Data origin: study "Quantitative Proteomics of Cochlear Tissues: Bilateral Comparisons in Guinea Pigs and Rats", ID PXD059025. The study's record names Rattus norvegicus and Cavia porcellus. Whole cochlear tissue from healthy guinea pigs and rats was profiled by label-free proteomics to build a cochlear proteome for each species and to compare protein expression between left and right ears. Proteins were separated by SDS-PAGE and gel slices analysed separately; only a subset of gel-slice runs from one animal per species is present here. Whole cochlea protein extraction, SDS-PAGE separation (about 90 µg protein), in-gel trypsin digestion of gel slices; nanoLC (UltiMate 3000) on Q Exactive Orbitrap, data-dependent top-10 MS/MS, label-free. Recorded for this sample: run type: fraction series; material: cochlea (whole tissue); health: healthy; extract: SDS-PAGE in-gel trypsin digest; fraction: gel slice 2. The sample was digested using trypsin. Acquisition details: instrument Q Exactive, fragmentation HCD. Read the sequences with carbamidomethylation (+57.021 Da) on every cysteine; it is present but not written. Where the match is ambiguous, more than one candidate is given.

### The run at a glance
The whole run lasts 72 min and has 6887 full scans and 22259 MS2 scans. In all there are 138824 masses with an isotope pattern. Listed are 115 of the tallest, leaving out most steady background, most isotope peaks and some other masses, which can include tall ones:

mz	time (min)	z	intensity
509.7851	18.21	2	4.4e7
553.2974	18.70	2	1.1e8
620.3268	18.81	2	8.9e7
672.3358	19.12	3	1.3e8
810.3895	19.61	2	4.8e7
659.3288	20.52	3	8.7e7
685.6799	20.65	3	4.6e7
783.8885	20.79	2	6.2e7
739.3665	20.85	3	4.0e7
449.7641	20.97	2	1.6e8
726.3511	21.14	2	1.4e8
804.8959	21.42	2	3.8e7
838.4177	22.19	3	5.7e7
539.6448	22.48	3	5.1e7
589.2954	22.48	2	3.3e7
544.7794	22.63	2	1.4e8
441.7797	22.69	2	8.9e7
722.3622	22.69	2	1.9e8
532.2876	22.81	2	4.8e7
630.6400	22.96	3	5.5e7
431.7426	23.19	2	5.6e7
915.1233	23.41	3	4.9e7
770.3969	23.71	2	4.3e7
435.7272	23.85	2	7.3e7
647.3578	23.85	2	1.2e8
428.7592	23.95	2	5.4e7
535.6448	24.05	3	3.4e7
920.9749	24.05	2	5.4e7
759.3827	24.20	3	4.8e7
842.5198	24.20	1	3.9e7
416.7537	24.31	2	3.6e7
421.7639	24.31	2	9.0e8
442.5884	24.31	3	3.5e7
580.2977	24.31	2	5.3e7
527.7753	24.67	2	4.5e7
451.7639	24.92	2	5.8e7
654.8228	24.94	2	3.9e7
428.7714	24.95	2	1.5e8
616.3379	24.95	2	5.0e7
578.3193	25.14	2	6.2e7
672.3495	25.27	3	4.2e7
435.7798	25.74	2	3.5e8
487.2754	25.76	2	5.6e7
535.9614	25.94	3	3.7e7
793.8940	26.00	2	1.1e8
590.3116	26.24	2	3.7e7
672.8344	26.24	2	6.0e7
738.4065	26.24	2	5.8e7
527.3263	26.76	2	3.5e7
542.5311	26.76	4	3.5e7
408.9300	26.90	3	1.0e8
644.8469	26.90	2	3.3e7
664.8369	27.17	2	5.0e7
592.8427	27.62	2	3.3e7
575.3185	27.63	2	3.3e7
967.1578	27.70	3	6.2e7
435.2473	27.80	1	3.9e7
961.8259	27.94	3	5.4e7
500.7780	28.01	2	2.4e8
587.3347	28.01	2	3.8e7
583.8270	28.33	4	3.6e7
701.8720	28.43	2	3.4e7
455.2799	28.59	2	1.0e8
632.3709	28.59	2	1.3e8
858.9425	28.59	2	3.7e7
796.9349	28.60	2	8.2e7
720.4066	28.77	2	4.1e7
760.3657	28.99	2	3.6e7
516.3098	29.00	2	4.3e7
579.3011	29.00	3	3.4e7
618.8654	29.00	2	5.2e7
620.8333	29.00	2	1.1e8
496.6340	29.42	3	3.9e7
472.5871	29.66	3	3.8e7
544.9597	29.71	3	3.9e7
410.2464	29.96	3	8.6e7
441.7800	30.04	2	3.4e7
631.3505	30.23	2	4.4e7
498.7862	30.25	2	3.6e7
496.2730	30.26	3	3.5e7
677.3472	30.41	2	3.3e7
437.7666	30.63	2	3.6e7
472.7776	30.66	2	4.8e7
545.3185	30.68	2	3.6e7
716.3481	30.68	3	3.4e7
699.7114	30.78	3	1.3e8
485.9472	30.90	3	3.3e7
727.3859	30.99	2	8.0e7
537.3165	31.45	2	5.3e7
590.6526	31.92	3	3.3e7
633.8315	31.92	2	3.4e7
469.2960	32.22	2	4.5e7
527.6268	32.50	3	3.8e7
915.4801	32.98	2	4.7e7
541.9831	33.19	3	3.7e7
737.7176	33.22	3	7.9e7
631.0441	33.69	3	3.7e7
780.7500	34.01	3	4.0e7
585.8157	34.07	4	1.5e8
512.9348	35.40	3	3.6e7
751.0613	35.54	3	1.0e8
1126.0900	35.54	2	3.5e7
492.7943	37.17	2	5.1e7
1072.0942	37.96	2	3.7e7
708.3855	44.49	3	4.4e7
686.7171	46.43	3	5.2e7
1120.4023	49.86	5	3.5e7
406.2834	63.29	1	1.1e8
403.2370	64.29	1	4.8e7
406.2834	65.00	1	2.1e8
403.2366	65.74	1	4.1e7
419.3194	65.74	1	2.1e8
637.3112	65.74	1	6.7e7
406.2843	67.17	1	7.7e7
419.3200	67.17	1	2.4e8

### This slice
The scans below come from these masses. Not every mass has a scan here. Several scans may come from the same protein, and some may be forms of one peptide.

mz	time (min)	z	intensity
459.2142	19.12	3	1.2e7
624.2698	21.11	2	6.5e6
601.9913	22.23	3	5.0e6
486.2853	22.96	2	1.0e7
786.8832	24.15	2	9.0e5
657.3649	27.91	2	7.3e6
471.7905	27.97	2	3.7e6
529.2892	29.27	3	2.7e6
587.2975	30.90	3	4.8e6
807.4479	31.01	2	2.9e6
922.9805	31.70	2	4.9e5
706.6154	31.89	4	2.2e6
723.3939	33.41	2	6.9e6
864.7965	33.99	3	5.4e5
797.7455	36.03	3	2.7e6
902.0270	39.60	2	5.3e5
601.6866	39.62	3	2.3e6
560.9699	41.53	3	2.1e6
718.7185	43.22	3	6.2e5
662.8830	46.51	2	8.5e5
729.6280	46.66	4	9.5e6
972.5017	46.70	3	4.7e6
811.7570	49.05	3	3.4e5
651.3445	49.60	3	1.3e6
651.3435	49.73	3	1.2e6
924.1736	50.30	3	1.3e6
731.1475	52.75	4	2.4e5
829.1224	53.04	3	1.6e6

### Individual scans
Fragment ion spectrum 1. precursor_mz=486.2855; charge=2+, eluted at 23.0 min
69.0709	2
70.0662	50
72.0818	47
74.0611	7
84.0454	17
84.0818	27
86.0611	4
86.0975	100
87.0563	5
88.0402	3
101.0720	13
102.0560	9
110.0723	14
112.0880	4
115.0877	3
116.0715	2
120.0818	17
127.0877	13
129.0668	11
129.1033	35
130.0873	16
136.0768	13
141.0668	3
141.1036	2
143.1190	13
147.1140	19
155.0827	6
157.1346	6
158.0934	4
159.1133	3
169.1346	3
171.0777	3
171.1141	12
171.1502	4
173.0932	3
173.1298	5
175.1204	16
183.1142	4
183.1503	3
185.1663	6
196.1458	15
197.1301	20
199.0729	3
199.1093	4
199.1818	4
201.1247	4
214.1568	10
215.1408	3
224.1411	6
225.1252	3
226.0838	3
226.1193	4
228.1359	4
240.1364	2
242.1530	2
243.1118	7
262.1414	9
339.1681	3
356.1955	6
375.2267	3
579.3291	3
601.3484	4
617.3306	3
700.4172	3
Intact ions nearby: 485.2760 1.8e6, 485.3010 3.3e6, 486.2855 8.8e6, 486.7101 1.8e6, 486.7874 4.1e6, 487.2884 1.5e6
What each peak is: 147.1140 [y1]; 262.1414 [y2]; 375.2267 [y3]; 617.3306 [y5]; 242.1530 [b2]; 129.1033 [y1-H2O]; 130.0873 [y1-NH3]; 224.1411 [b2-H2O]; 225.1252 [b2-NH3]; 579.3291 [b5-H2O]; 101.0720 [a1]; 214.1568 [a2]; 356.1955 [int LNQ]; 84.0454 [imm(Q-NH3)]; 84.0818 [imm(K-NH3)]; 86.0975 [imm(L/I)]; 87.0563 [imm(N)]; 88.0402 [imm(D)]
Candidates, best first:
* QILNQIDK, confident, 99%
Source protein: Alpha-2-HS-glycoprotein (Ahsg, P24090)

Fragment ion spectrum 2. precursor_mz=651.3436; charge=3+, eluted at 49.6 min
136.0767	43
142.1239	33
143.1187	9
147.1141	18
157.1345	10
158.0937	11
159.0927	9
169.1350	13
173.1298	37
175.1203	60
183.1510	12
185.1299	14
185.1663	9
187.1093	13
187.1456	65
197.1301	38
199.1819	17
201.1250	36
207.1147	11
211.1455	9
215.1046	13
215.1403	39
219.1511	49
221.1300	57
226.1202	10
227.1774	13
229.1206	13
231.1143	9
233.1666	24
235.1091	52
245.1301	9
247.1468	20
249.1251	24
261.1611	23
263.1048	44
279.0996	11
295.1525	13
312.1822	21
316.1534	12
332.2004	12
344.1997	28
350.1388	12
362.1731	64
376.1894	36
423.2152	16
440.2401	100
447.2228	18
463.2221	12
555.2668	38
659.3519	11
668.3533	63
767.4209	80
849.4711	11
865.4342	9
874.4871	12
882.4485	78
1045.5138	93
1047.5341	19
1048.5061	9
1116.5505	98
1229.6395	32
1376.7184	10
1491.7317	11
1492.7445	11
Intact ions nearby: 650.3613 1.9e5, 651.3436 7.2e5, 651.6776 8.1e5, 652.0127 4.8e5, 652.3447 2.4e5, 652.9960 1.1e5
What each peak is: 175.1203 [y1]; 312.1822 [y2]; 440.2401 [y3]; 555.2668 [y4]; 668.3533 [y5]; 767.4209 [y6]; 882.4485 [y7]; 1045.5138 [y8]; 1116.5505 [y9]; 1229.6395 [y10]; 1491.7317 [y12]; 215.1403 [b2]; 158.0937 [y1-NH3]; 295.1525 [y2-NH3]; 423.2152 [y3-NH3]; 197.1301 [b2-H2O]; 344.1997 [b3-H2O]; 187.1456 [a2]; 157.1345 [int LA-CO]; 185.1299 [int LA]; 187.1093 [int VD-CO]; 201.1250 [int LD-CO]; 207.1147 [int AY-CO]; 215.1046 [int VD]; 219.1511 [int FV-CO]; 221.1300 [int TF-CO]; 229.1206 [int LD]; 231.1143 [int TF-H2O]; 233.1666 [int FL-CO]; 235.1091 [int AY]; 247.1468 [int FV]; 249.1251 [int TF]; 261.1611 [int FL]; 263.1048 [int DF]; 279.0996 [int YD]; 332.2004 [int FLA]; 350.1388 [int AYD]; 362.1731 [int FVD]; 376.1894 [int DFL]; 463.2221 [int TFVD]; 136.0767 [imm(Y)]; 1492.7445 [y12 M+1]
Candidates, best first:
* ITFVDFLAYDVLDQHR, confident, 99%
Source protein: Glutathione S-transferase (Gstm2, Q91Y83, Cavia porcellus)

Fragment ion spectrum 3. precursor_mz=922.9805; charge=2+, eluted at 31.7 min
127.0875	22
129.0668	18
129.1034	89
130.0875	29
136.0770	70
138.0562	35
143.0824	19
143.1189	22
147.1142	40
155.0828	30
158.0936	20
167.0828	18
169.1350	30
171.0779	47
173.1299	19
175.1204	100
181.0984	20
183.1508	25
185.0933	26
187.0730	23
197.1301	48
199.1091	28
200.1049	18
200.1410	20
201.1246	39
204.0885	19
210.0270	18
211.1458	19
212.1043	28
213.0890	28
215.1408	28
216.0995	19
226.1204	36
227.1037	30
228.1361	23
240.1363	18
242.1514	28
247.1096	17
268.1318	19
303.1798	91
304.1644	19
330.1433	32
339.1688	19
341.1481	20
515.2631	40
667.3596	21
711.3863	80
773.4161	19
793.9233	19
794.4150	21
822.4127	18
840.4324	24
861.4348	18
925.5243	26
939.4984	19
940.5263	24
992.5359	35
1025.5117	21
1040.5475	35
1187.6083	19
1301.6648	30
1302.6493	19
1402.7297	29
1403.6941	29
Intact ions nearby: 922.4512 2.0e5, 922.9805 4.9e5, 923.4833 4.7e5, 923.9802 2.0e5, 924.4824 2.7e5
What each peak is: 175.1204 [y1]; 303.1798 [y3]; 515.2631 [y5]; 711.3863 [y7]; 840.4324 [y8]; 939.4984 [y9]; 1040.5475 [y10]; 1187.6083 [y11]; 1301.6648 [y13]; 330.1433 [b3]; 158.0936 [y1-NH3]; 822.4127 [y8-H2O]; 216.0995 [int TGG]; 341.1481 [int PDGA]
Candidates, best first:
* NSQLTGGFTVEPVPDGAR, confident, 99%
Source protein: Heparan sulfate proteoglycan 2 (Hspg2, F1LTJ5)

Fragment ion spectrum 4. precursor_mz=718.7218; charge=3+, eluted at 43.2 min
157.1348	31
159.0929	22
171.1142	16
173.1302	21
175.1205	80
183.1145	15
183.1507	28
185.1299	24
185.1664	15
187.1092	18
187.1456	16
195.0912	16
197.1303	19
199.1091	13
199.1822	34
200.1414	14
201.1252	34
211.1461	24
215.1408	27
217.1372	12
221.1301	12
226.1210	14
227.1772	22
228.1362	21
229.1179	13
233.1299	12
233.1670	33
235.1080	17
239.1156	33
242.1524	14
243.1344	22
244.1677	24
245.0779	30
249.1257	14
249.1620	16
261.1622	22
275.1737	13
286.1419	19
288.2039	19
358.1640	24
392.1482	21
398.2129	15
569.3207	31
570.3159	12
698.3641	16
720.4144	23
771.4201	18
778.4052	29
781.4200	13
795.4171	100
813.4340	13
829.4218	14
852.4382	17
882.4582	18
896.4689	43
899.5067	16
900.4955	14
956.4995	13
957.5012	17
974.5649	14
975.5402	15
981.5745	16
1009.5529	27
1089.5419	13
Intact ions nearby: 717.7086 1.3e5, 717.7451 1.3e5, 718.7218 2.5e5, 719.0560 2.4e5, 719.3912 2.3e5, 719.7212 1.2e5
What each peak is: 175.1205 [y1]; 288.2039 [y2]; 569.3207 [y5]; 698.3641 [y6]; 795.4171 [y7]; 398.2129 [y7++]; 896.4689 [y8]; 1009.5529 [y9]; 171.1142 [b2]; 286.1419 [b3]; 358.1640 [int DEL]; 392.1482 [int FED]
Candidates, best first:
* VADELLFEDLLTPEGSHIR, confident, 99%
Source protein: Spectrin alpha chain, erythrocytic 1 (Spta1, D4A678)

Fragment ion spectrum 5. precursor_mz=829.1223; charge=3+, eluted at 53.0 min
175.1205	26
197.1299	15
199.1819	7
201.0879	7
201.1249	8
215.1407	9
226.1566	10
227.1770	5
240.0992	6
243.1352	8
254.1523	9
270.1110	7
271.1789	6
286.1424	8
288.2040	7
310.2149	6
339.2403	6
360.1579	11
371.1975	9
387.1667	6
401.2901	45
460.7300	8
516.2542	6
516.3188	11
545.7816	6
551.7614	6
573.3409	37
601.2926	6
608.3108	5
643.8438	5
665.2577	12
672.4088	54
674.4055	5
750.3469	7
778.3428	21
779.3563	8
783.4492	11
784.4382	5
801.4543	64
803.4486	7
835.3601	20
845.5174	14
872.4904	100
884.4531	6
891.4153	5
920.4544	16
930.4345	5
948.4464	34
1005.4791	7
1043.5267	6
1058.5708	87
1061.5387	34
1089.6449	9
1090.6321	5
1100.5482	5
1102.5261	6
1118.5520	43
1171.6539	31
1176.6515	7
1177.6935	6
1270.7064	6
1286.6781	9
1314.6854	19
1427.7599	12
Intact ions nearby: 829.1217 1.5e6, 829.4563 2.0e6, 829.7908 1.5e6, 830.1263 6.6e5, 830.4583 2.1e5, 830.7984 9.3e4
What each peak is: 175.1205 [y1]; 288.2040 [y2]; 401.2901 [y3]; 516.3188 [y4]; 573.3409 [y5]; 672.4088 [y6]; 801.4543 [y7]; 872.4904 [y8]; 1058.5708 [y9]; 1171.6539 [y10]; 270.1110 [b3]; 665.2577 [b6]; 778.3428 [b7]; 835.3601 [b8]; 948.4464 [b9]; 1061.5387 [b10]; 1118.5520 [b11]; 608.3108 [b12++]; 1314.6854 [b13]; 1427.7599 [b14]; 271.1789 [y2-NH3]; 783.4492 [y7-H2O]; 930.4345 [b9-H2O]; 1043.5267 [b10-H2O]; 1100.5482 [b11-H2O]; 750.3469 [a7]; 920.4544 [a9]; 1286.6781 [a13]; 197.1299 [int PV]; 199.1819 [int IL-CO]; 201.0879 [int AE]; 227.1770 [int IL]; 254.1523 [int GPV]; 286.1424 [int EVG]; 310.2149 [int PVI]; 387.1667 [int WAE]
Candidates, best first:
* GPDEEHLGILGPVIWAEVGDIIR, confident, 99%
Source protein: Ceruloplasmin (Cp, P13635)

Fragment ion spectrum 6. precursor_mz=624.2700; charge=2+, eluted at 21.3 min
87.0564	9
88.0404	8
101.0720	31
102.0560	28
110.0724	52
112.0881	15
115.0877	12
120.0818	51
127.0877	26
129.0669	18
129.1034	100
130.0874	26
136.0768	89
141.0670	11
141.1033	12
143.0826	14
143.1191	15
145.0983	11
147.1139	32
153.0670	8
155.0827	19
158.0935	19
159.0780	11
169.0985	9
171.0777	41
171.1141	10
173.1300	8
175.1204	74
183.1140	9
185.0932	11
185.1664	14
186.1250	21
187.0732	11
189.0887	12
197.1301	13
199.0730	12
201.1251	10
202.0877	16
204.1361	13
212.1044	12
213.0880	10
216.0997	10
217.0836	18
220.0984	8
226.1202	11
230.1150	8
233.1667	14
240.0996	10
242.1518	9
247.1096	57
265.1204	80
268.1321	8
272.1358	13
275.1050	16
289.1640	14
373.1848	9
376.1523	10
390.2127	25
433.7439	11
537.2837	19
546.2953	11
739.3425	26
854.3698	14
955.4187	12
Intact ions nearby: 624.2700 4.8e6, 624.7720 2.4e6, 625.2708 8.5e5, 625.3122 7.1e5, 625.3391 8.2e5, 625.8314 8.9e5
What each peak is: 175.1204 [y1]; 289.1640 [y2]; 390.2127 [y3]; 537.2837 [y4]; 739.3425 [y6]; 854.3698 [y7]; 955.4187 [y8]; 158.0935 [y1-NH3]; 272.1358 [y2-NH3]; 373.1848 [y3-NH3]; 275.1050 [b2-H2O]; 376.1523 [b3-H2O]; 102.0560 [a1]; 265.1204 [a2]; 87.0564 [imm(N)]; 88.0404 [imm(D)]; 112.0881 [imm(R-NH3)]; 120.0818 [imm(F)]; 136.0768 [imm(Y)]
Candidates, best first:
* EYTDDSFTNR, confident, 99%
Source protein: Ceruloplasmin (Cp, P13635)

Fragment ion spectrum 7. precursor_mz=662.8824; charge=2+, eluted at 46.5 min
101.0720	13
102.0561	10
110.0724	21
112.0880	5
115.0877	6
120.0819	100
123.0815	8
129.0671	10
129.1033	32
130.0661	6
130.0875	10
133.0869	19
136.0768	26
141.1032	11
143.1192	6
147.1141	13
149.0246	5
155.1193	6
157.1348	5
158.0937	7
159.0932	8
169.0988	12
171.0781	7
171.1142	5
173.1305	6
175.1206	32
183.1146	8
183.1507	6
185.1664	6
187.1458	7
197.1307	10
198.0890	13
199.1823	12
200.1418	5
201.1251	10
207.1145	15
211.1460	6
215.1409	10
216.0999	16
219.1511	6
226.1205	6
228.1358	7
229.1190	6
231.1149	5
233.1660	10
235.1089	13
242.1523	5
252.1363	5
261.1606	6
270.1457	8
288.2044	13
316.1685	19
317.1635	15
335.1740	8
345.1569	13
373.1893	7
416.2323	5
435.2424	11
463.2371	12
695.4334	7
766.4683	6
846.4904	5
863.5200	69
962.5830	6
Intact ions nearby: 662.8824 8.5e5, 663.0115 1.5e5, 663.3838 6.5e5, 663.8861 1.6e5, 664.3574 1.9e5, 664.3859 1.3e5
What each peak is: 175.1206 [y1]; 288.2044 [y2]; 695.4334 [y5]; 766.4683 [y6]; 863.5200 [y7]; 962.5830 [y8]; 129.0671 [b2]; 216.0999 [b3]; 158.0937 [y1-NH3]; 846.4904 [y7-NH3]; 198.0890 [b3-H2O]; 345.1569 [b4-H2O]; 101.0720 [a2]; 316.1685 [int PAF]; 463.2371 [int PAFF]; 112.0880 [imm(R-NH3)]; 120.0819 [imm(F)]
Candidates, best first:
* GASFVPAFFILR, confident, 99%
Source protein: Solute carrier organic anion transporter family member 1A4 (Slco1a4, O35913)

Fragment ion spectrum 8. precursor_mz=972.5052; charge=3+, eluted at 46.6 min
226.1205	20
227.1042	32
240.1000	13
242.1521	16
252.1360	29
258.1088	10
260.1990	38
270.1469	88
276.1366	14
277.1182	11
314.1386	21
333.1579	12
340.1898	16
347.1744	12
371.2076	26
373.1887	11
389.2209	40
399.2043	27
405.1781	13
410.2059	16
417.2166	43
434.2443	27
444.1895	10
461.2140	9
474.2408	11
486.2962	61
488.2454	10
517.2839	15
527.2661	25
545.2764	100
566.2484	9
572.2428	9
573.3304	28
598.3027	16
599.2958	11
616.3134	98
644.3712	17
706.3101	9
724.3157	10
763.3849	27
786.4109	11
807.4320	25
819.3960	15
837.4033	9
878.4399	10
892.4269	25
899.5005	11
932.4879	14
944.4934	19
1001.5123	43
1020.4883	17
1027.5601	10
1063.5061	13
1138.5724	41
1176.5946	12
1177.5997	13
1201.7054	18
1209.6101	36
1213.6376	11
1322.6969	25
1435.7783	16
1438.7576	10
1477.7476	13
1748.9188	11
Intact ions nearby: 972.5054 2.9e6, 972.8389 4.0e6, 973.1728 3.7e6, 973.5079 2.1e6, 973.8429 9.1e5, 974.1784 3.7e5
What each peak is: 488.2454 [y4]; 786.4109 [y7]; 899.5005 [y8]; 1027.5601 [y9]; 1213.6376 [y10]; 1438.7576 [y12]; 1477.7476 [b12]; 373.1887 [y3-H2O]; 616.3134 [b10-H2O++]
Candidates, best first:
* NDRIEPLTFYLDPQWQLALNPSER, probable, 90%
Source protein: Ectonucleotide pyrophosphatase/phosphodiesterase family member 1 (Enpp1, Q924C3)

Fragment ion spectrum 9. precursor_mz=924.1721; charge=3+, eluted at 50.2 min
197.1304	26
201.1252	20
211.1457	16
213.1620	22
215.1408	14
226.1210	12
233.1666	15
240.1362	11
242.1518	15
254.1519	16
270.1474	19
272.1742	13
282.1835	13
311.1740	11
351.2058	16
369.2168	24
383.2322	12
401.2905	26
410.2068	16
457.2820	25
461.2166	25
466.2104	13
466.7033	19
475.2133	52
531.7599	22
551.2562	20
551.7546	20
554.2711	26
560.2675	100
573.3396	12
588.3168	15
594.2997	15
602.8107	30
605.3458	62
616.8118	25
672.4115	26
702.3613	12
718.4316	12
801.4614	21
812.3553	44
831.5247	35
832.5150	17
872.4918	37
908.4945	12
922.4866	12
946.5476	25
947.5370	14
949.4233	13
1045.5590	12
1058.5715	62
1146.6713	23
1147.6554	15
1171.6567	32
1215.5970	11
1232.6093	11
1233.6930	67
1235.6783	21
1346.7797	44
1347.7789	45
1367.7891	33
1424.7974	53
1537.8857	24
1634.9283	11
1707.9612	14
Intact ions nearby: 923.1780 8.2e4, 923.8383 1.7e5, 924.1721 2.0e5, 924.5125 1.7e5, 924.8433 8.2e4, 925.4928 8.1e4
What each peak is: 401.2905 [y3]; 573.3396 [y5]; 672.4115 [y6]; 801.4614 [y7]; 872.4918 [y8]; 1058.5715 [y9]; 1171.6567 [y10]; 1367.7891 [y12]; 1424.7974 [y13]; 1537.8857 [y14]; 554.2711 [b5]; 812.3553 [b7]; 949.4233 [b8]; 475.2133 [b8++]; 531.7599 [b9++]; 560.2675 [b10++]; 1232.6093 [b11]; 616.8118 [b11++]; 466.2104 [b8-H2O++]; 466.7033 [b8-NH3++]; 551.2562 [b10-H2O++]; 551.7546 [b10-NH3++]; 1215.5970 [b11-NH3]; 197.1304 [int PV]; 213.1620 [int VI]; 254.1519 [int GPV]
Candidates, best first:
* QRGPDEEHLGILGPVIWAEVGDIIR at M+1, probable, 90%
Source protein: a variant or close relative of Ceruloplasmin (Cp, P13635)

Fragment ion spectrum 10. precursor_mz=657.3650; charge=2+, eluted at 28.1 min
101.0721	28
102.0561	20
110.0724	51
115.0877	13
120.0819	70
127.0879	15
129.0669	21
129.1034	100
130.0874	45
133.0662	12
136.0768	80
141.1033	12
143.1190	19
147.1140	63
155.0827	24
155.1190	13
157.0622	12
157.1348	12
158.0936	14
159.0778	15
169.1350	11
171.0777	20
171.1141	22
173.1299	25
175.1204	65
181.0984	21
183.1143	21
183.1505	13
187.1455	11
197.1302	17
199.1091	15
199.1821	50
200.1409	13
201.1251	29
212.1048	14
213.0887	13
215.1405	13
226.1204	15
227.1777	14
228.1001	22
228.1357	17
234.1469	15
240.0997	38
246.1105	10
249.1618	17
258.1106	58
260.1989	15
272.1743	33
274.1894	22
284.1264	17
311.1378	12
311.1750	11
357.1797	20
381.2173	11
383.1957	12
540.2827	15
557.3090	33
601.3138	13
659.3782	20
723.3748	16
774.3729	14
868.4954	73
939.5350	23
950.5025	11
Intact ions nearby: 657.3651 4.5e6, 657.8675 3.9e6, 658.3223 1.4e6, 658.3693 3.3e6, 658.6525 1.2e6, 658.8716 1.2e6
What each peak is: 175.1204 [y1]; 274.1894 [y2]; 557.3090 [y5]; 868.4954 [y8]; 939.5350 [y9]; 158.0936 [y1-NH3]; 540.2827 [y5-NH3]; 157.0622 [b2-H2O]; 258.1106 [b3-H2O]; 357.1797 [b4-H2O]; 284.1264 [int PGE]; 383.1957 [int PGEV]; 102.0561 [imm(E)]
Candidates, best first:
* SSTVAPTLPGEVR, probable, 90%
Source protein: Ceruloplasmin (Cp, P13635)

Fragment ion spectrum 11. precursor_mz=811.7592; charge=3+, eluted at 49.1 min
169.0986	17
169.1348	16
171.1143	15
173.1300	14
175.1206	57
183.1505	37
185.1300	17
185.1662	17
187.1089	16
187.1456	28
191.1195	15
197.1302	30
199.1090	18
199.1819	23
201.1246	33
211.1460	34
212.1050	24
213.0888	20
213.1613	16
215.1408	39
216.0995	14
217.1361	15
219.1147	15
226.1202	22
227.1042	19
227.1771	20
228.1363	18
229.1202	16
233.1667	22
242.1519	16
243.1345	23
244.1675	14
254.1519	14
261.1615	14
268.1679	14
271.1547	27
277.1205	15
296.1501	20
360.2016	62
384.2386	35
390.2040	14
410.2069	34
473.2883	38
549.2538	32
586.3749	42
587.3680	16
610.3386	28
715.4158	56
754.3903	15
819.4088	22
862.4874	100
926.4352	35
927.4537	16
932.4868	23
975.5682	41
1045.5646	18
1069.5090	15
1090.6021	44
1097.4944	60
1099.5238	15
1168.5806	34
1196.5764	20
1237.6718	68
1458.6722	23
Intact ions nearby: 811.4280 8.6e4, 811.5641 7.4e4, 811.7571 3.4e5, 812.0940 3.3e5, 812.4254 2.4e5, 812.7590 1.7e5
What each peak is: none made
Candidates, best first: unknown

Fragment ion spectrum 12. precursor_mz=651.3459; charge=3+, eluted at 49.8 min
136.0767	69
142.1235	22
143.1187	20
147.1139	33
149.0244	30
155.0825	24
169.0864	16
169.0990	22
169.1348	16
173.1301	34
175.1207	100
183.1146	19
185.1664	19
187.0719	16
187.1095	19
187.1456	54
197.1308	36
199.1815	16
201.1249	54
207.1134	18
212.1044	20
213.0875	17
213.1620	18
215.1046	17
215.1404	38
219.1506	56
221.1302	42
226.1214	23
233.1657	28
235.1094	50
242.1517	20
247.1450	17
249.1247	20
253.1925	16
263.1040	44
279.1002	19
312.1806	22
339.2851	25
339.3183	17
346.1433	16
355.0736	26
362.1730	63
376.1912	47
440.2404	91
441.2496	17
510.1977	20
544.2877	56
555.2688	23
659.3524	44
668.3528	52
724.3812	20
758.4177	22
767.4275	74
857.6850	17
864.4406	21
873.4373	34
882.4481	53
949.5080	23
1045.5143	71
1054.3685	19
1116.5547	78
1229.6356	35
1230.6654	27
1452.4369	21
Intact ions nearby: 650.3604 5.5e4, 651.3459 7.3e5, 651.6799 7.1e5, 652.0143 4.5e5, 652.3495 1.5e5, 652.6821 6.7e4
Same precursor as scan 2 and at about the same time. Recurring here: that scan's y3, y4, y5, y6, y7, y8, y9 and y10.
What each peak is: 175.1207 [y1]; 312.1806 [y2]; 440.2404 [y3]; 555.2688 [y4]; 668.3528 [y5]; 767.4275 [y6]; 882.4481 [y7]; 1045.5143 [y8]; 1116.5547 [y9]; 1229.6356 [y10]; 215.1404 [b2]; 864.4406 [y7-H2O]; 197.1308 [b2-H2O]; 187.1456 [a2]; 362.1730 [int FVD]; 376.1912 [int DFL]; 136.0767 [imm(Y)]
Candidates, best first:
* ITFVDFLAYDVLDQHR, confident, 99%
Source protein: Glutathione S-transferase (Gstm2, Q91Y83, Cavia porcellus)

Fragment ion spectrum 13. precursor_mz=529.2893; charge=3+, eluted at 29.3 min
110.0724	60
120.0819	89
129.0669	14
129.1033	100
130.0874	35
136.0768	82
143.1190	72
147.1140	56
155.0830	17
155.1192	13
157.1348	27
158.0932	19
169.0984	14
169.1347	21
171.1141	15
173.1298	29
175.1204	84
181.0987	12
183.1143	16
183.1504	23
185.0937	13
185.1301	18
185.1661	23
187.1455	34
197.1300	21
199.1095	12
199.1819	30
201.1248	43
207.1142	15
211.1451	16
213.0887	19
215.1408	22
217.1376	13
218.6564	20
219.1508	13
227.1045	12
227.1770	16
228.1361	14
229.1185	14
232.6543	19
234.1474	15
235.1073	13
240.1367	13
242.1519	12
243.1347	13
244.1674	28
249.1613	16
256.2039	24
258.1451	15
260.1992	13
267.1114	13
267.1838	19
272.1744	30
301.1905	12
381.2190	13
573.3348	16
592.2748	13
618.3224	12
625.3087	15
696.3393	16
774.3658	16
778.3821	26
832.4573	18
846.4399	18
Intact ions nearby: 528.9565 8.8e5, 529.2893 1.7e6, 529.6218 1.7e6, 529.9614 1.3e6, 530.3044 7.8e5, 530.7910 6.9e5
What each peak is: none made
Candidates, best first: unknown

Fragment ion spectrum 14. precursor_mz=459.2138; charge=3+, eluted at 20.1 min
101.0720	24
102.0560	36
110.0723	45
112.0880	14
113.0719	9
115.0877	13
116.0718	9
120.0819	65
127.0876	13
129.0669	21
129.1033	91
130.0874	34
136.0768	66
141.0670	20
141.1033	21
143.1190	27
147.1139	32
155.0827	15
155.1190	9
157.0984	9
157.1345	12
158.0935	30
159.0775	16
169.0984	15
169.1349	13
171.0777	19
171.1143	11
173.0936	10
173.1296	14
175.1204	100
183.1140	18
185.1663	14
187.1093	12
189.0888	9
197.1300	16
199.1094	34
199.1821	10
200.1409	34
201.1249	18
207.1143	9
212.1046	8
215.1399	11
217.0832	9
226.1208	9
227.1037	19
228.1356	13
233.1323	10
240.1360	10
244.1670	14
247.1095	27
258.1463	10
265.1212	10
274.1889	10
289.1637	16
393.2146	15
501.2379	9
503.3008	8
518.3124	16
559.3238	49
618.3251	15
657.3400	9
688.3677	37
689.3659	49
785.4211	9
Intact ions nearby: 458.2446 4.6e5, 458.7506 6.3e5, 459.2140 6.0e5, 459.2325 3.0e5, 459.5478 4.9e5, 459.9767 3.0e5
What each peak is: 147.1139 [y1]; 518.3124 [y4]; 129.1033 [y1-H2O]; 130.0874 [y1-NH3]; 102.0560 [a1]; 265.1212 [a2]; 112.0880 [imm(R-NH3)]; 120.0819 [imm(F)]; 136.0768 [imm(Y)]
Candidates, best first:
* EYTDDSFTNRK, possible, 60%
* another sequence or form, possible, 40%
Source protein: Ceruloplasmin (Cp, P13635), if the peptide is right

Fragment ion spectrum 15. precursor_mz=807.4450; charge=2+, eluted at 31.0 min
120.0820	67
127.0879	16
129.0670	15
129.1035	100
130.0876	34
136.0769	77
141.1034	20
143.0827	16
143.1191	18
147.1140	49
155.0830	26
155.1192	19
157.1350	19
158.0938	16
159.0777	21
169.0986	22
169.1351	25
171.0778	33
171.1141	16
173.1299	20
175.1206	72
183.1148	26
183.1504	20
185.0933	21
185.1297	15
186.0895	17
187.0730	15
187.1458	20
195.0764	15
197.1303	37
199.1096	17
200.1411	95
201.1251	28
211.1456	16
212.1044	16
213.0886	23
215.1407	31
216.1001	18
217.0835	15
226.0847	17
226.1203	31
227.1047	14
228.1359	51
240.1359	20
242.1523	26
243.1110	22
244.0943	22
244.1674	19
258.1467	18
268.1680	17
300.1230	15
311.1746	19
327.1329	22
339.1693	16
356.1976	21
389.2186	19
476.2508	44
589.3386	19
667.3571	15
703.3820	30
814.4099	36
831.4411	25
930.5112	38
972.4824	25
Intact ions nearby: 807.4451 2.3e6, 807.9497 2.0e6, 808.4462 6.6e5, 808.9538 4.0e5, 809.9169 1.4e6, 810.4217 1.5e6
What each peak is: 147.1140 [y1]; 389.2186 [y4]; 476.2508 [y5]; 589.3386 [y6]; 703.3820 [y7]; 831.4411 [y8]; 930.5112 [y9]; 228.1359 [b2]; 356.1976 [b3]; 129.1035 [y1-H2O]; 130.0876 [y1-NH3]; 258.1467 [y2-NH3]; 814.4099 [y8-NH3]; 339.1693 [b3-NH3]; 200.1411 [a2]; 243.1110 [int GGQ]
Candidates, best first:
* NIQNTLVQNLSGGQK, confident, 99%
Source protein: ATP-binding cassette, subfamily A (ABC1), member 8a (Abca8a, D3ZCF8)

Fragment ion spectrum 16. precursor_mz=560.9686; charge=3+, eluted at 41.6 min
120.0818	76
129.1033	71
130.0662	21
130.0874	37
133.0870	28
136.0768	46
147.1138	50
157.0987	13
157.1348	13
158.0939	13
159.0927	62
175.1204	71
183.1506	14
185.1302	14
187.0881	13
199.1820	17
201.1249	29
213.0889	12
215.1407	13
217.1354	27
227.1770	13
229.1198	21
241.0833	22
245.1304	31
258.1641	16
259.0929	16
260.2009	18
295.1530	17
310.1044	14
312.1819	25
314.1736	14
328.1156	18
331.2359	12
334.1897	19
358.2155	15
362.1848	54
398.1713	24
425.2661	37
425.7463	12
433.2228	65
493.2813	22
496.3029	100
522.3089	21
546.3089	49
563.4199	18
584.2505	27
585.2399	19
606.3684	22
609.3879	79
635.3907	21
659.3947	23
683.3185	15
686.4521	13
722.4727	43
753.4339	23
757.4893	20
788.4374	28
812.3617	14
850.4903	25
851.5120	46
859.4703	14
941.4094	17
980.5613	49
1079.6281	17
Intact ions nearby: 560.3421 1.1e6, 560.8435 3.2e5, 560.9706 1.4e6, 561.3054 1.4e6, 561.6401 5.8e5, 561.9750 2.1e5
What each peak is: 175.1204 [y1]; 312.1819 [y2]; 425.2661 [y3]; 496.3029 [y4]; 609.3879 [y5]; 722.4727 [y6]; 851.5120 [y7]; 980.5613 [y8]; 1079.6281 [y9]; 158.0939 [y1-NH3]; 295.1530 [y2-NH3]; 241.0833 [b2-NH3]; 328.1156 [b3-NH3]; 398.1713 [b4-H2O]; 584.2505 [b5-H2O]; 585.2399 [b5-NH3]; 683.3185 [b6-H2O]; 812.3617 [b7-H2O]; 941.4094 [b8-H2O]; 159.0927 [imm(W)]
Candidates, best first:
* QESAWVEELLALHR, confident, 99%
Source protein: Ectonucleotide pyrophosphatase/phosphodiesterase family member 1 (Enpp1, Q924C3)
Likely co-fragmented peptide: GVIPFIFQAK [z=2] - 147.1138 [y1]; 157.0987 [b2]; 493.2813 [y4]; 606.3684 [y5]; 753.4339 [y6]; 850.4903 [y7]

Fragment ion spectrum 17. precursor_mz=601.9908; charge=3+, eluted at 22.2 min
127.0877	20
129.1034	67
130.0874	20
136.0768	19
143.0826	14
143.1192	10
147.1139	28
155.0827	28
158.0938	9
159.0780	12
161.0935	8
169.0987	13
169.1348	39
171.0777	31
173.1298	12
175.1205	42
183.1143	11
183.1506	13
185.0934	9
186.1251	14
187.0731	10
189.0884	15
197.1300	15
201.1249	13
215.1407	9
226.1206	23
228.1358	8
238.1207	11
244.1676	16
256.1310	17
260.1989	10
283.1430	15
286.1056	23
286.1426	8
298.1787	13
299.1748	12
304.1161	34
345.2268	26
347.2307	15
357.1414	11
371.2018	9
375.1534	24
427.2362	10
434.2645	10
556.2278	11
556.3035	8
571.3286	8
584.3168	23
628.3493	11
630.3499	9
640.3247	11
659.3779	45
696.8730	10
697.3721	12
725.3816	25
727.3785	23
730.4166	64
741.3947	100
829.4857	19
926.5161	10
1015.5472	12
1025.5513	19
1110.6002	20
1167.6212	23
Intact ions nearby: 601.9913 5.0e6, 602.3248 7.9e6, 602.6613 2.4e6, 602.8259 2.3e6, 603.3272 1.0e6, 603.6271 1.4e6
What each peak is: 175.1205 [y1]; 345.2268 [y3]; 571.3286 [y5]; 628.3493 [y6]; 741.3947 [y7]; 371.2018 [y7++]; 926.5161 [y9]; 1110.6002 [y11]; 1167.6212 [y12]; 584.3168 [y12++]; 696.8730 [y14++]; 725.3816 [y15++]; 159.0780 [b2]; 256.1310 [b3]; 158.0938 [y1-NH3]; 238.1207 [b3-H2O]; 228.1358 [a3]; 283.1430 [int GPQ]; 299.1748 [int GKP[+15.9949]]; 697.3721 [y14++ M+1]
Candidates, best first:
* TGPVGPQGPSGKP[+15.9949]GPEGLR, probable, 90%
Source protein: Collagen alpha-1(XI) chain (Col11a1, P20909)

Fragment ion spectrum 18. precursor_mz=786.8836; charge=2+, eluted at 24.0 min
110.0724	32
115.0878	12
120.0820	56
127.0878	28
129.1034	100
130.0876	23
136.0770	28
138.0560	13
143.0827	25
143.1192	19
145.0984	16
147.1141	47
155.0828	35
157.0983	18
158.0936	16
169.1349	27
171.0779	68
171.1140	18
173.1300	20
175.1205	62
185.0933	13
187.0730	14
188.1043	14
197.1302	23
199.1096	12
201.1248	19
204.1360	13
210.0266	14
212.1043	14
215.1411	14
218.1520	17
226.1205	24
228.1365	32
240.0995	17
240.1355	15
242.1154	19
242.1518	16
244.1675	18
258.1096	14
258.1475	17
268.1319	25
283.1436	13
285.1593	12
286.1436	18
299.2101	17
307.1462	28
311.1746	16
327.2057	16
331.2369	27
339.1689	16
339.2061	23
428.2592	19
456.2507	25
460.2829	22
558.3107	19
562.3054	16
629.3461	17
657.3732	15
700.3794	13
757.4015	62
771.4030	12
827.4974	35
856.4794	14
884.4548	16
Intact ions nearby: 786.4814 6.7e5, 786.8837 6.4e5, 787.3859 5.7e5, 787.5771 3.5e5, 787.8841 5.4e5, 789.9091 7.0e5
What each peak is: none made
Candidates, best first: no reliable match

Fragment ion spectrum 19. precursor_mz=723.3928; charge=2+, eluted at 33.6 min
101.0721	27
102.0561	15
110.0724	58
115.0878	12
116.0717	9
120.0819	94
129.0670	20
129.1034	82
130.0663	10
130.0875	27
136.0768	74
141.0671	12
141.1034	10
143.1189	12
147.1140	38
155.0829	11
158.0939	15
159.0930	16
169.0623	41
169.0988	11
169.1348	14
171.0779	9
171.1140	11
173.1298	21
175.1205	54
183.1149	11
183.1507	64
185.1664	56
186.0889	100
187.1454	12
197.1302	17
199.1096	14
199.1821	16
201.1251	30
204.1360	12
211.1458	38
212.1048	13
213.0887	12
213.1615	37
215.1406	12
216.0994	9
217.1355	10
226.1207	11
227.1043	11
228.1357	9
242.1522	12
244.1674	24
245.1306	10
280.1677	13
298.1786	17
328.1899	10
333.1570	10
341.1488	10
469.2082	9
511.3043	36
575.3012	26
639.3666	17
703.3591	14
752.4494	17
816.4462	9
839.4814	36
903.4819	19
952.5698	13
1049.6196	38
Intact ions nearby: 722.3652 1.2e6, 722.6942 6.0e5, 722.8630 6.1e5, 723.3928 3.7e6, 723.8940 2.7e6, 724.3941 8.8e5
What each peak is: 175.1205 [y1]; 575.3012 [y5]; 703.3591 [y6]; 816.4462 [y7]; 903.4819 [y8]; 186.0889 [b2]; 333.1570 [b3]; 511.3043 [y5-CH4SO]; 639.3666 [y6-CH4SO]; 752.4494 [y7-CH4SO]; 839.4814 [y8-CH4SO]; 952.5698 [y9-CH4SO]; 1049.6196 [y10-CH4SO]; 169.0623 [b2-NH3]; 158.0939 [a2]; 280.1677 [int PLS-H2O]; 298.1786 [int PLS]; 101.0721 [imm(Q)]; 120.0819 [imm(F)]
Candidates, best first:
* GQFPLSIQPM[+15.9949]GVR, confident, 99%
Source protein: Ceruloplasmin (Cp, P13635)

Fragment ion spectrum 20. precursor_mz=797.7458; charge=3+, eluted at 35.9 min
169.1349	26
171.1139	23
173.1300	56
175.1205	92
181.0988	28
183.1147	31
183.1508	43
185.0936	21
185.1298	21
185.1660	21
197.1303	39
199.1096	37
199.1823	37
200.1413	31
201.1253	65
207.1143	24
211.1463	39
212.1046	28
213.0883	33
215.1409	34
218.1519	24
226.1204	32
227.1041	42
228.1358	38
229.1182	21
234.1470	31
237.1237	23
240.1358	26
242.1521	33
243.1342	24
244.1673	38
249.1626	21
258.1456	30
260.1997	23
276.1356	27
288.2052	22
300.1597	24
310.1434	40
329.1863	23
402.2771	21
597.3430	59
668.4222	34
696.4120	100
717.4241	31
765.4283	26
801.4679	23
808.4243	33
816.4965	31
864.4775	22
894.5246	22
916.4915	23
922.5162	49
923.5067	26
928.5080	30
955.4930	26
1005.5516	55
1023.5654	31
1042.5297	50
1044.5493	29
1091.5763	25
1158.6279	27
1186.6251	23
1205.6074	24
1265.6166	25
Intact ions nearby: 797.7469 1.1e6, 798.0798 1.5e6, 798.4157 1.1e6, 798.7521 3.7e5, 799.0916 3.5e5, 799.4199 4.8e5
What each peak is: 218.1519 [y2]; 402.2771 [y4]; 808.4243 [y7]; 955.4930 [y8]; 1042.5297 [y9]; 1205.6074 [y10]; 597.3430 [b5]; 696.4120 [b6]; 922.5162 [b8]; 1023.5654 [b9]; 1186.6251 [b10]; 200.1413 [y2-H2O]; 201.1253 [y2-NH3]; 175.1205 [b3-H2O++]; 1005.5516 [b9-H2O]; 668.4222 [a6]; 1158.6279 [a10]
Candidates, best first:
* LRPTEVPETYYSFNYEALAK, confident, 99%
Source protein: Ectonucleotide pyrophosphatase/phosphodiesterase family member 1 (Enpp1, Q924C3)

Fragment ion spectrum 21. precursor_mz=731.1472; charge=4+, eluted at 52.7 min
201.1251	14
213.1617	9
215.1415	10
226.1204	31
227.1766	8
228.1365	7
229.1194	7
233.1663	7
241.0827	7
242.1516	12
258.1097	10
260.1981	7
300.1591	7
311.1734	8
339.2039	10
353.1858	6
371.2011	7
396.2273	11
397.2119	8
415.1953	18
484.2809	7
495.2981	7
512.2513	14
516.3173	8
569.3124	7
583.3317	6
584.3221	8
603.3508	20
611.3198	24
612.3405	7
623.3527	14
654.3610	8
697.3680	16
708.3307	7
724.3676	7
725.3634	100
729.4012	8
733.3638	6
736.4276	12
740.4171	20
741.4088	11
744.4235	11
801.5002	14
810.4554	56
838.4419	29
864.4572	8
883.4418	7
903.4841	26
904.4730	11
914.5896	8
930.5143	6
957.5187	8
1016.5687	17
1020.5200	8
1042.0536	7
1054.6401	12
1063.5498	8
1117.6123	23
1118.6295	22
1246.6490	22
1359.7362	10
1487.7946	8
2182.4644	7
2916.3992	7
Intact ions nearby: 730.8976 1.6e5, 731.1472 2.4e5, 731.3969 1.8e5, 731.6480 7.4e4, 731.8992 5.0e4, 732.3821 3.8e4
What each peak is: 516.3173 [y4]; 603.3508 [y5]; 740.4171 [y6]; 903.4841 [y7]; 1016.5687 [y8]; 1117.6123 [y9]; 1246.6490 [y10]; 1359.7362 [y11]; 1487.7946 [y12]; 1042.0536 [y17++]; 415.1953 [b3]; 512.2513 [b4]; 611.3198 [b5]; 725.3634 [b6]; 838.4419 [b7]; 1063.5498 [b9]; 708.3307 [b6-NH3]; 697.3680 [a6]; 810.4554 [a7]; 201.1251 [int SL]; 215.1415 [int TL]; 226.1204 [int PQ]; 227.1766 [int LL]; 228.1365 [int NI]; 229.1194 [int LD]; 242.1516 [int QL]; 258.1097 [int QE]; 311.1734 [int PVN]; 339.2039 [int IPQ]; 724.3676 [int PQLQEQ]
Candidates, best first:
* REEPVNIPQLQEQIETLYHSLLDR at M+1, confident, 99%
Source protein: Spectrin alpha chain, erythrocytic 1 (Spta1, D4A678)

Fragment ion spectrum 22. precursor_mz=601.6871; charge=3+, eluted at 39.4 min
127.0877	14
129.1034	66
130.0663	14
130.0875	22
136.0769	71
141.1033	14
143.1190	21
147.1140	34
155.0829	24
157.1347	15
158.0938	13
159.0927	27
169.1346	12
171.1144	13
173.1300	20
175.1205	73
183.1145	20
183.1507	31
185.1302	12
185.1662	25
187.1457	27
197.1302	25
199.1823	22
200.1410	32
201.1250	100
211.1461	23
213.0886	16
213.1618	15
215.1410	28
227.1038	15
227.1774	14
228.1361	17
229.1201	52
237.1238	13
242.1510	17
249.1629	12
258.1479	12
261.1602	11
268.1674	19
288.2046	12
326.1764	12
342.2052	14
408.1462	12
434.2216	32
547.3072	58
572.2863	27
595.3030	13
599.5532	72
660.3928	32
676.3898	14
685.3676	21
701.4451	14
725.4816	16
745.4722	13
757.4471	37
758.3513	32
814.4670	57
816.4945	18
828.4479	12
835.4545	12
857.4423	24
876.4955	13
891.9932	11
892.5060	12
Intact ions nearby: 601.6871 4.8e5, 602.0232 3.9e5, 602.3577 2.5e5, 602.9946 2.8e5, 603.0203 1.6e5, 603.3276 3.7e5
What each peak is: 175.1205 [y1]; 434.2216 [y3]; 547.3072 [y4]; 660.3928 [y5]; 757.4471 [y6]; 814.4670 [y7]; 876.4955 [b8]; 158.0938 [y1-NH3]; 211.1461 [b2-NH3]; 326.1764 [b3-NH3]; 258.1479 [int SGL]; 268.1674 [int IGP]; 136.0769 [imm(Y)]
Candidates, best first:
* VKDLYSGLIGPLIVCR, probable, 90%
Source protein: Ceruloplasmin (Cp, P13635)

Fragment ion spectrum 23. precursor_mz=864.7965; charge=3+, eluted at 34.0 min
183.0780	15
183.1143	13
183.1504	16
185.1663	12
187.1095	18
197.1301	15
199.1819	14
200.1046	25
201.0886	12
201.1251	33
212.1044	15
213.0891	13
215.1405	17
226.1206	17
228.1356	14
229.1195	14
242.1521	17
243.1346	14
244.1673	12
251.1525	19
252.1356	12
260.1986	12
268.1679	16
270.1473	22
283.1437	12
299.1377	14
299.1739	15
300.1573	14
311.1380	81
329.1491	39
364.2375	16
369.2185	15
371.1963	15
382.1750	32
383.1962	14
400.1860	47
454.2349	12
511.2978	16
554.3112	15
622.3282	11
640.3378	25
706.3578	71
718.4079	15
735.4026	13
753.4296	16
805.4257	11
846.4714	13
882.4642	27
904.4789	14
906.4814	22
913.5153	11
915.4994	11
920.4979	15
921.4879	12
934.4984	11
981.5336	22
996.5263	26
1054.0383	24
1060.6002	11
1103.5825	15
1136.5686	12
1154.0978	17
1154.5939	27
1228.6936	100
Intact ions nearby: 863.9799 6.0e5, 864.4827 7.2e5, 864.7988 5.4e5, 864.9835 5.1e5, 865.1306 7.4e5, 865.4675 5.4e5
What each peak is: 706.3578 [y6]; 805.4257 [y7]; 906.4814 [y8]; 1136.5686 [y10]; 996.5263 [y18++]; 1054.0383 [y19++]; 1103.5825 [y20++]; 1154.0978 [y21++]; 187.1095 [b2]; 268.1679 [b3-H2O]; 369.2185 [b4-H2O]; 1154.5939 [y21++ M+1]
Candidates, best first:
* VSVTVDYIRPASPATETVPAFSER, probable, 90%
Source protein: Staphylococcal nuclease domain-containing protein 1 (Snd1, Q66X93)
Likely co-fragmented peptide: EAQAVPATLQELEVTK [z=2] - 201.0886 [b2]; 329.1491 [b3]; 400.1860 [b4]; 718.4079 [y6]; 846.4714 [y7]; 1060.6002 [y9]; 1228.6936 [y11]

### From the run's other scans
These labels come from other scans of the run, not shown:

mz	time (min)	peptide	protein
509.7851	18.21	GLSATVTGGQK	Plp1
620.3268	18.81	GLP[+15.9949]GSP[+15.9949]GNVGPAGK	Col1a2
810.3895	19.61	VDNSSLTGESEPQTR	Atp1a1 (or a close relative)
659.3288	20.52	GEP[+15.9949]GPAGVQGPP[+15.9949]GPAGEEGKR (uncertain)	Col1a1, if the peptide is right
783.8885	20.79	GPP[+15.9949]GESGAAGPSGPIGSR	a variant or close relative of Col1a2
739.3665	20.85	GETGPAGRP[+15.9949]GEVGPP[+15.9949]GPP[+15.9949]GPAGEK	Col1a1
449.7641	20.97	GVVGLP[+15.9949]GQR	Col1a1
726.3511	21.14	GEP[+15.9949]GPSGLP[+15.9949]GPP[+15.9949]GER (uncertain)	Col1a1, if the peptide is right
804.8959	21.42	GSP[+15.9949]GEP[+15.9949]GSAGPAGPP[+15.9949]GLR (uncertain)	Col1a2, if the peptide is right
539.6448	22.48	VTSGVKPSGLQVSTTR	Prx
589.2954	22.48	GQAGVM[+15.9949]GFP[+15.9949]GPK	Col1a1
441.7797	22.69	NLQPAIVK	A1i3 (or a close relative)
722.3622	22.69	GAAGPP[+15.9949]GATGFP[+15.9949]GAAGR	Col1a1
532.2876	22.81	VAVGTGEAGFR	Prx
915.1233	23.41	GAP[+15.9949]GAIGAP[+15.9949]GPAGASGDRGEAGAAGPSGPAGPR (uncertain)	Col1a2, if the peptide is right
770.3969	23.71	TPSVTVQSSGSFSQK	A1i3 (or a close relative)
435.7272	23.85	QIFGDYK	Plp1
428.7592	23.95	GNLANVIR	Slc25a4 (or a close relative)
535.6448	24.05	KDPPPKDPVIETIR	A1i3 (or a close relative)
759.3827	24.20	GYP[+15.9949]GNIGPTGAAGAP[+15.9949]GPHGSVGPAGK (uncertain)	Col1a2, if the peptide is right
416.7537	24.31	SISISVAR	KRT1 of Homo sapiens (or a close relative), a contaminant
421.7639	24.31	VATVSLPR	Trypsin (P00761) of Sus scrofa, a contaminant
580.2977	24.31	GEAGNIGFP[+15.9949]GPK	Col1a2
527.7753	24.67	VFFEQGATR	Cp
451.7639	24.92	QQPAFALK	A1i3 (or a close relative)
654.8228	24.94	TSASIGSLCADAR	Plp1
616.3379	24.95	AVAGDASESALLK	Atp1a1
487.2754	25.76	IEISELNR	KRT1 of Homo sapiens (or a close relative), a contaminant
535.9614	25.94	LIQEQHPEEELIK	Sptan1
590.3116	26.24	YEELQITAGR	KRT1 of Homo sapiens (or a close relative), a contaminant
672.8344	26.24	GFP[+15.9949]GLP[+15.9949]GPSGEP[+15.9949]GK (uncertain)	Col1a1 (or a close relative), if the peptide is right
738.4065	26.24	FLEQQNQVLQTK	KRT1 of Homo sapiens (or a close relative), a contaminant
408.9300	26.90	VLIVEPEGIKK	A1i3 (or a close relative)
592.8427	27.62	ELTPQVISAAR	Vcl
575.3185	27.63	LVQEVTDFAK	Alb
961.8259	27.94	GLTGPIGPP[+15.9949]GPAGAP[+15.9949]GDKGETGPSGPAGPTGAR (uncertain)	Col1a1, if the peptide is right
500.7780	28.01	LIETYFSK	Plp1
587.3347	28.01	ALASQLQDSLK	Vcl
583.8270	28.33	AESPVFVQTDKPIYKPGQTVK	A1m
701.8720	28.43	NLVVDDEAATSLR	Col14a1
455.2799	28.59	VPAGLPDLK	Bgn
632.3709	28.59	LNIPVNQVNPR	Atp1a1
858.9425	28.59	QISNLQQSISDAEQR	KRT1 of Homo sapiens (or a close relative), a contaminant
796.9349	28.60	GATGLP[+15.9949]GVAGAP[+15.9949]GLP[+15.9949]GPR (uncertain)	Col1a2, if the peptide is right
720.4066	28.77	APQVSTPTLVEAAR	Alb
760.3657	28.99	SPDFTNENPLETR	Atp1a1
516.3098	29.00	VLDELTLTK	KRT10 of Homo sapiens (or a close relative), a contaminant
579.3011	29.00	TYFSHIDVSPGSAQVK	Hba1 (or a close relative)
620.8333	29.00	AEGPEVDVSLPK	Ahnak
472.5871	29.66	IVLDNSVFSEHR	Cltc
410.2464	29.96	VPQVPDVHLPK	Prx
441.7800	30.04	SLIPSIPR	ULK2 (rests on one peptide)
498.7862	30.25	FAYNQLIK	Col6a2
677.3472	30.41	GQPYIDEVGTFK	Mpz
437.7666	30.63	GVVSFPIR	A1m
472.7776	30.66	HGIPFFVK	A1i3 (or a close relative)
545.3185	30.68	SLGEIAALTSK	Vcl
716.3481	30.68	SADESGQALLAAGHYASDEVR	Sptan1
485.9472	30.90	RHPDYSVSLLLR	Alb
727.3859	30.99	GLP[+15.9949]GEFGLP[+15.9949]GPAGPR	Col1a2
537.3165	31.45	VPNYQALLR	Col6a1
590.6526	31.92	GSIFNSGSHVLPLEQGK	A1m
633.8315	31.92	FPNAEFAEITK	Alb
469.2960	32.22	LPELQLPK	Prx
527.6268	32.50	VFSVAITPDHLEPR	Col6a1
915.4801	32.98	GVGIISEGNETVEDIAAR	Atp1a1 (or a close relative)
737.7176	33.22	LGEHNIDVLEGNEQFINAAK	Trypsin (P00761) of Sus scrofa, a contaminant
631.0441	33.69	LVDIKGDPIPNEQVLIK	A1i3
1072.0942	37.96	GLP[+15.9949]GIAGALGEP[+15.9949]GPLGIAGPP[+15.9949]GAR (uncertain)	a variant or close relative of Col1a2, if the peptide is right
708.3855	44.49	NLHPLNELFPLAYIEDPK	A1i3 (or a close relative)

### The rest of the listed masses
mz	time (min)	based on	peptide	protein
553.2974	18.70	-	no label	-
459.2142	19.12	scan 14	EYTDDSFTNRK (uncertain)	Cp, if the peptide is right
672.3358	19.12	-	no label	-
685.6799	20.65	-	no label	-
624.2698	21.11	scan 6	EYTDDSFTNR	Cp
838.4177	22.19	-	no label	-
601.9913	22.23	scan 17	TGPVGPQGPSGKP[+15.9949]GPEGLR	Col11a1
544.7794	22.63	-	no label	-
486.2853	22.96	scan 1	QILNQIDK	Ahsg
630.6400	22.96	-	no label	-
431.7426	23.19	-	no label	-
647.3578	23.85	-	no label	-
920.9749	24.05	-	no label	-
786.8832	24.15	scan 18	no label	-
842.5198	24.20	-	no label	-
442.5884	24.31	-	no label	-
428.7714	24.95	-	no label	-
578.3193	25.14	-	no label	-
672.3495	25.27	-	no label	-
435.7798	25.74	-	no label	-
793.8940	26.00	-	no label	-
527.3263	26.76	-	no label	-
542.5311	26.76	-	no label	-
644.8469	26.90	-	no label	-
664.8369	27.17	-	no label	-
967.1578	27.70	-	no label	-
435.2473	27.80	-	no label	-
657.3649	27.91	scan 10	SSTVAPTLPGEVR	Cp
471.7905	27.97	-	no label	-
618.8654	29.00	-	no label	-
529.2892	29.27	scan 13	no label	-
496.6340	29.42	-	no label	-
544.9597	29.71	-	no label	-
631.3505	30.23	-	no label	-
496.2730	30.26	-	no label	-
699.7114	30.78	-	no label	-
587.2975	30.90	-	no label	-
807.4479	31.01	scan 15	NIQNTLVQNLSGGQK	Abca8a
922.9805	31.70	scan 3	NSQLTGGFTVEPVPDGAR	Hspg2
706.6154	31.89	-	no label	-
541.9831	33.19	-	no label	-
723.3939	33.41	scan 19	GQFPLSIQPM[+15.9949]GVR	Cp
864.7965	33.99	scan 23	VSVTVDYIRPASPATETVPAFSER	Snd1
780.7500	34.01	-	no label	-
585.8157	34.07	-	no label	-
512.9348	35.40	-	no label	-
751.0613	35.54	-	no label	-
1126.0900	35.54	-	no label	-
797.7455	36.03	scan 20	LRPTEVPETYYSFNYEALAK	Enpp1
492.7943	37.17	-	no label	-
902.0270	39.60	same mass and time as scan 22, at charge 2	VKDLYSGLIGPLIVCR	Cp
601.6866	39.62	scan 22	VKDLYSGLIGPLIVCR	Cp
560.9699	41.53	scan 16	QESAWVEELLALHR	Enpp1
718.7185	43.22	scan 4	VADELLFEDLLTPEGSHIR	Spta1
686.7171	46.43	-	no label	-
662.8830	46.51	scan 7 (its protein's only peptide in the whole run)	GASFVPAFFILR	Slco1a4 (rests on one peptide)
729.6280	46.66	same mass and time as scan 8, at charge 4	NDRIEPLTFYLDPQWQLALNPSER	Enpp1
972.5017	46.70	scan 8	NDRIEPLTFYLDPQWQLALNPSER	Enpp1
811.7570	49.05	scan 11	no label	-
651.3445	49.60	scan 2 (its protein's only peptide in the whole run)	ITFVDFLAYDVLDQHR	Gstm2 (rests on one peptide)
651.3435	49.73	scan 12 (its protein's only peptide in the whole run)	ITFVDFLAYDVLDQHR	Gstm2 (rests on one peptide)
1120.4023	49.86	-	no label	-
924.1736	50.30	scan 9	QRGPDEEHLGILGPVIWAEVGDIIR at M+1	a variant or close relative of Cp
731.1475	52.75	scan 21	REEPVNIPQLQEQIETLYHSLLDR at M+1	Spta1
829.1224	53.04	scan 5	GPDEEHLGILGPVIWAEVGDIIR	Cp
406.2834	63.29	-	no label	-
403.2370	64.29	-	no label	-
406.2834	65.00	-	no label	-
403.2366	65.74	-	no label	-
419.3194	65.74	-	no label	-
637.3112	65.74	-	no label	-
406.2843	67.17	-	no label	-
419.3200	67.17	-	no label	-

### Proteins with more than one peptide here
- Scans 4 and 21: 2 peptides of Spectrin alpha chain, erythrocytic 1 (Spta1, D4A678). These scans cover residues 1045-1068 and 1138-1156 of its 2415 residues.
- Scans 5, 6, 9, 10, 19 and 22: 6 peptides of Ceruloplasmin (Cp, P13635) or of its close relatives. Scan 14 may belong here too.
- Scans 8, 16 and 20: 3 peptides of Ectonucleotide pyrophosphatase/phosphodiesterase family member 1 (Enpp1, Q924C3). These scans cover residues 439-458, 486-509 and 854-867 of its 906 residues.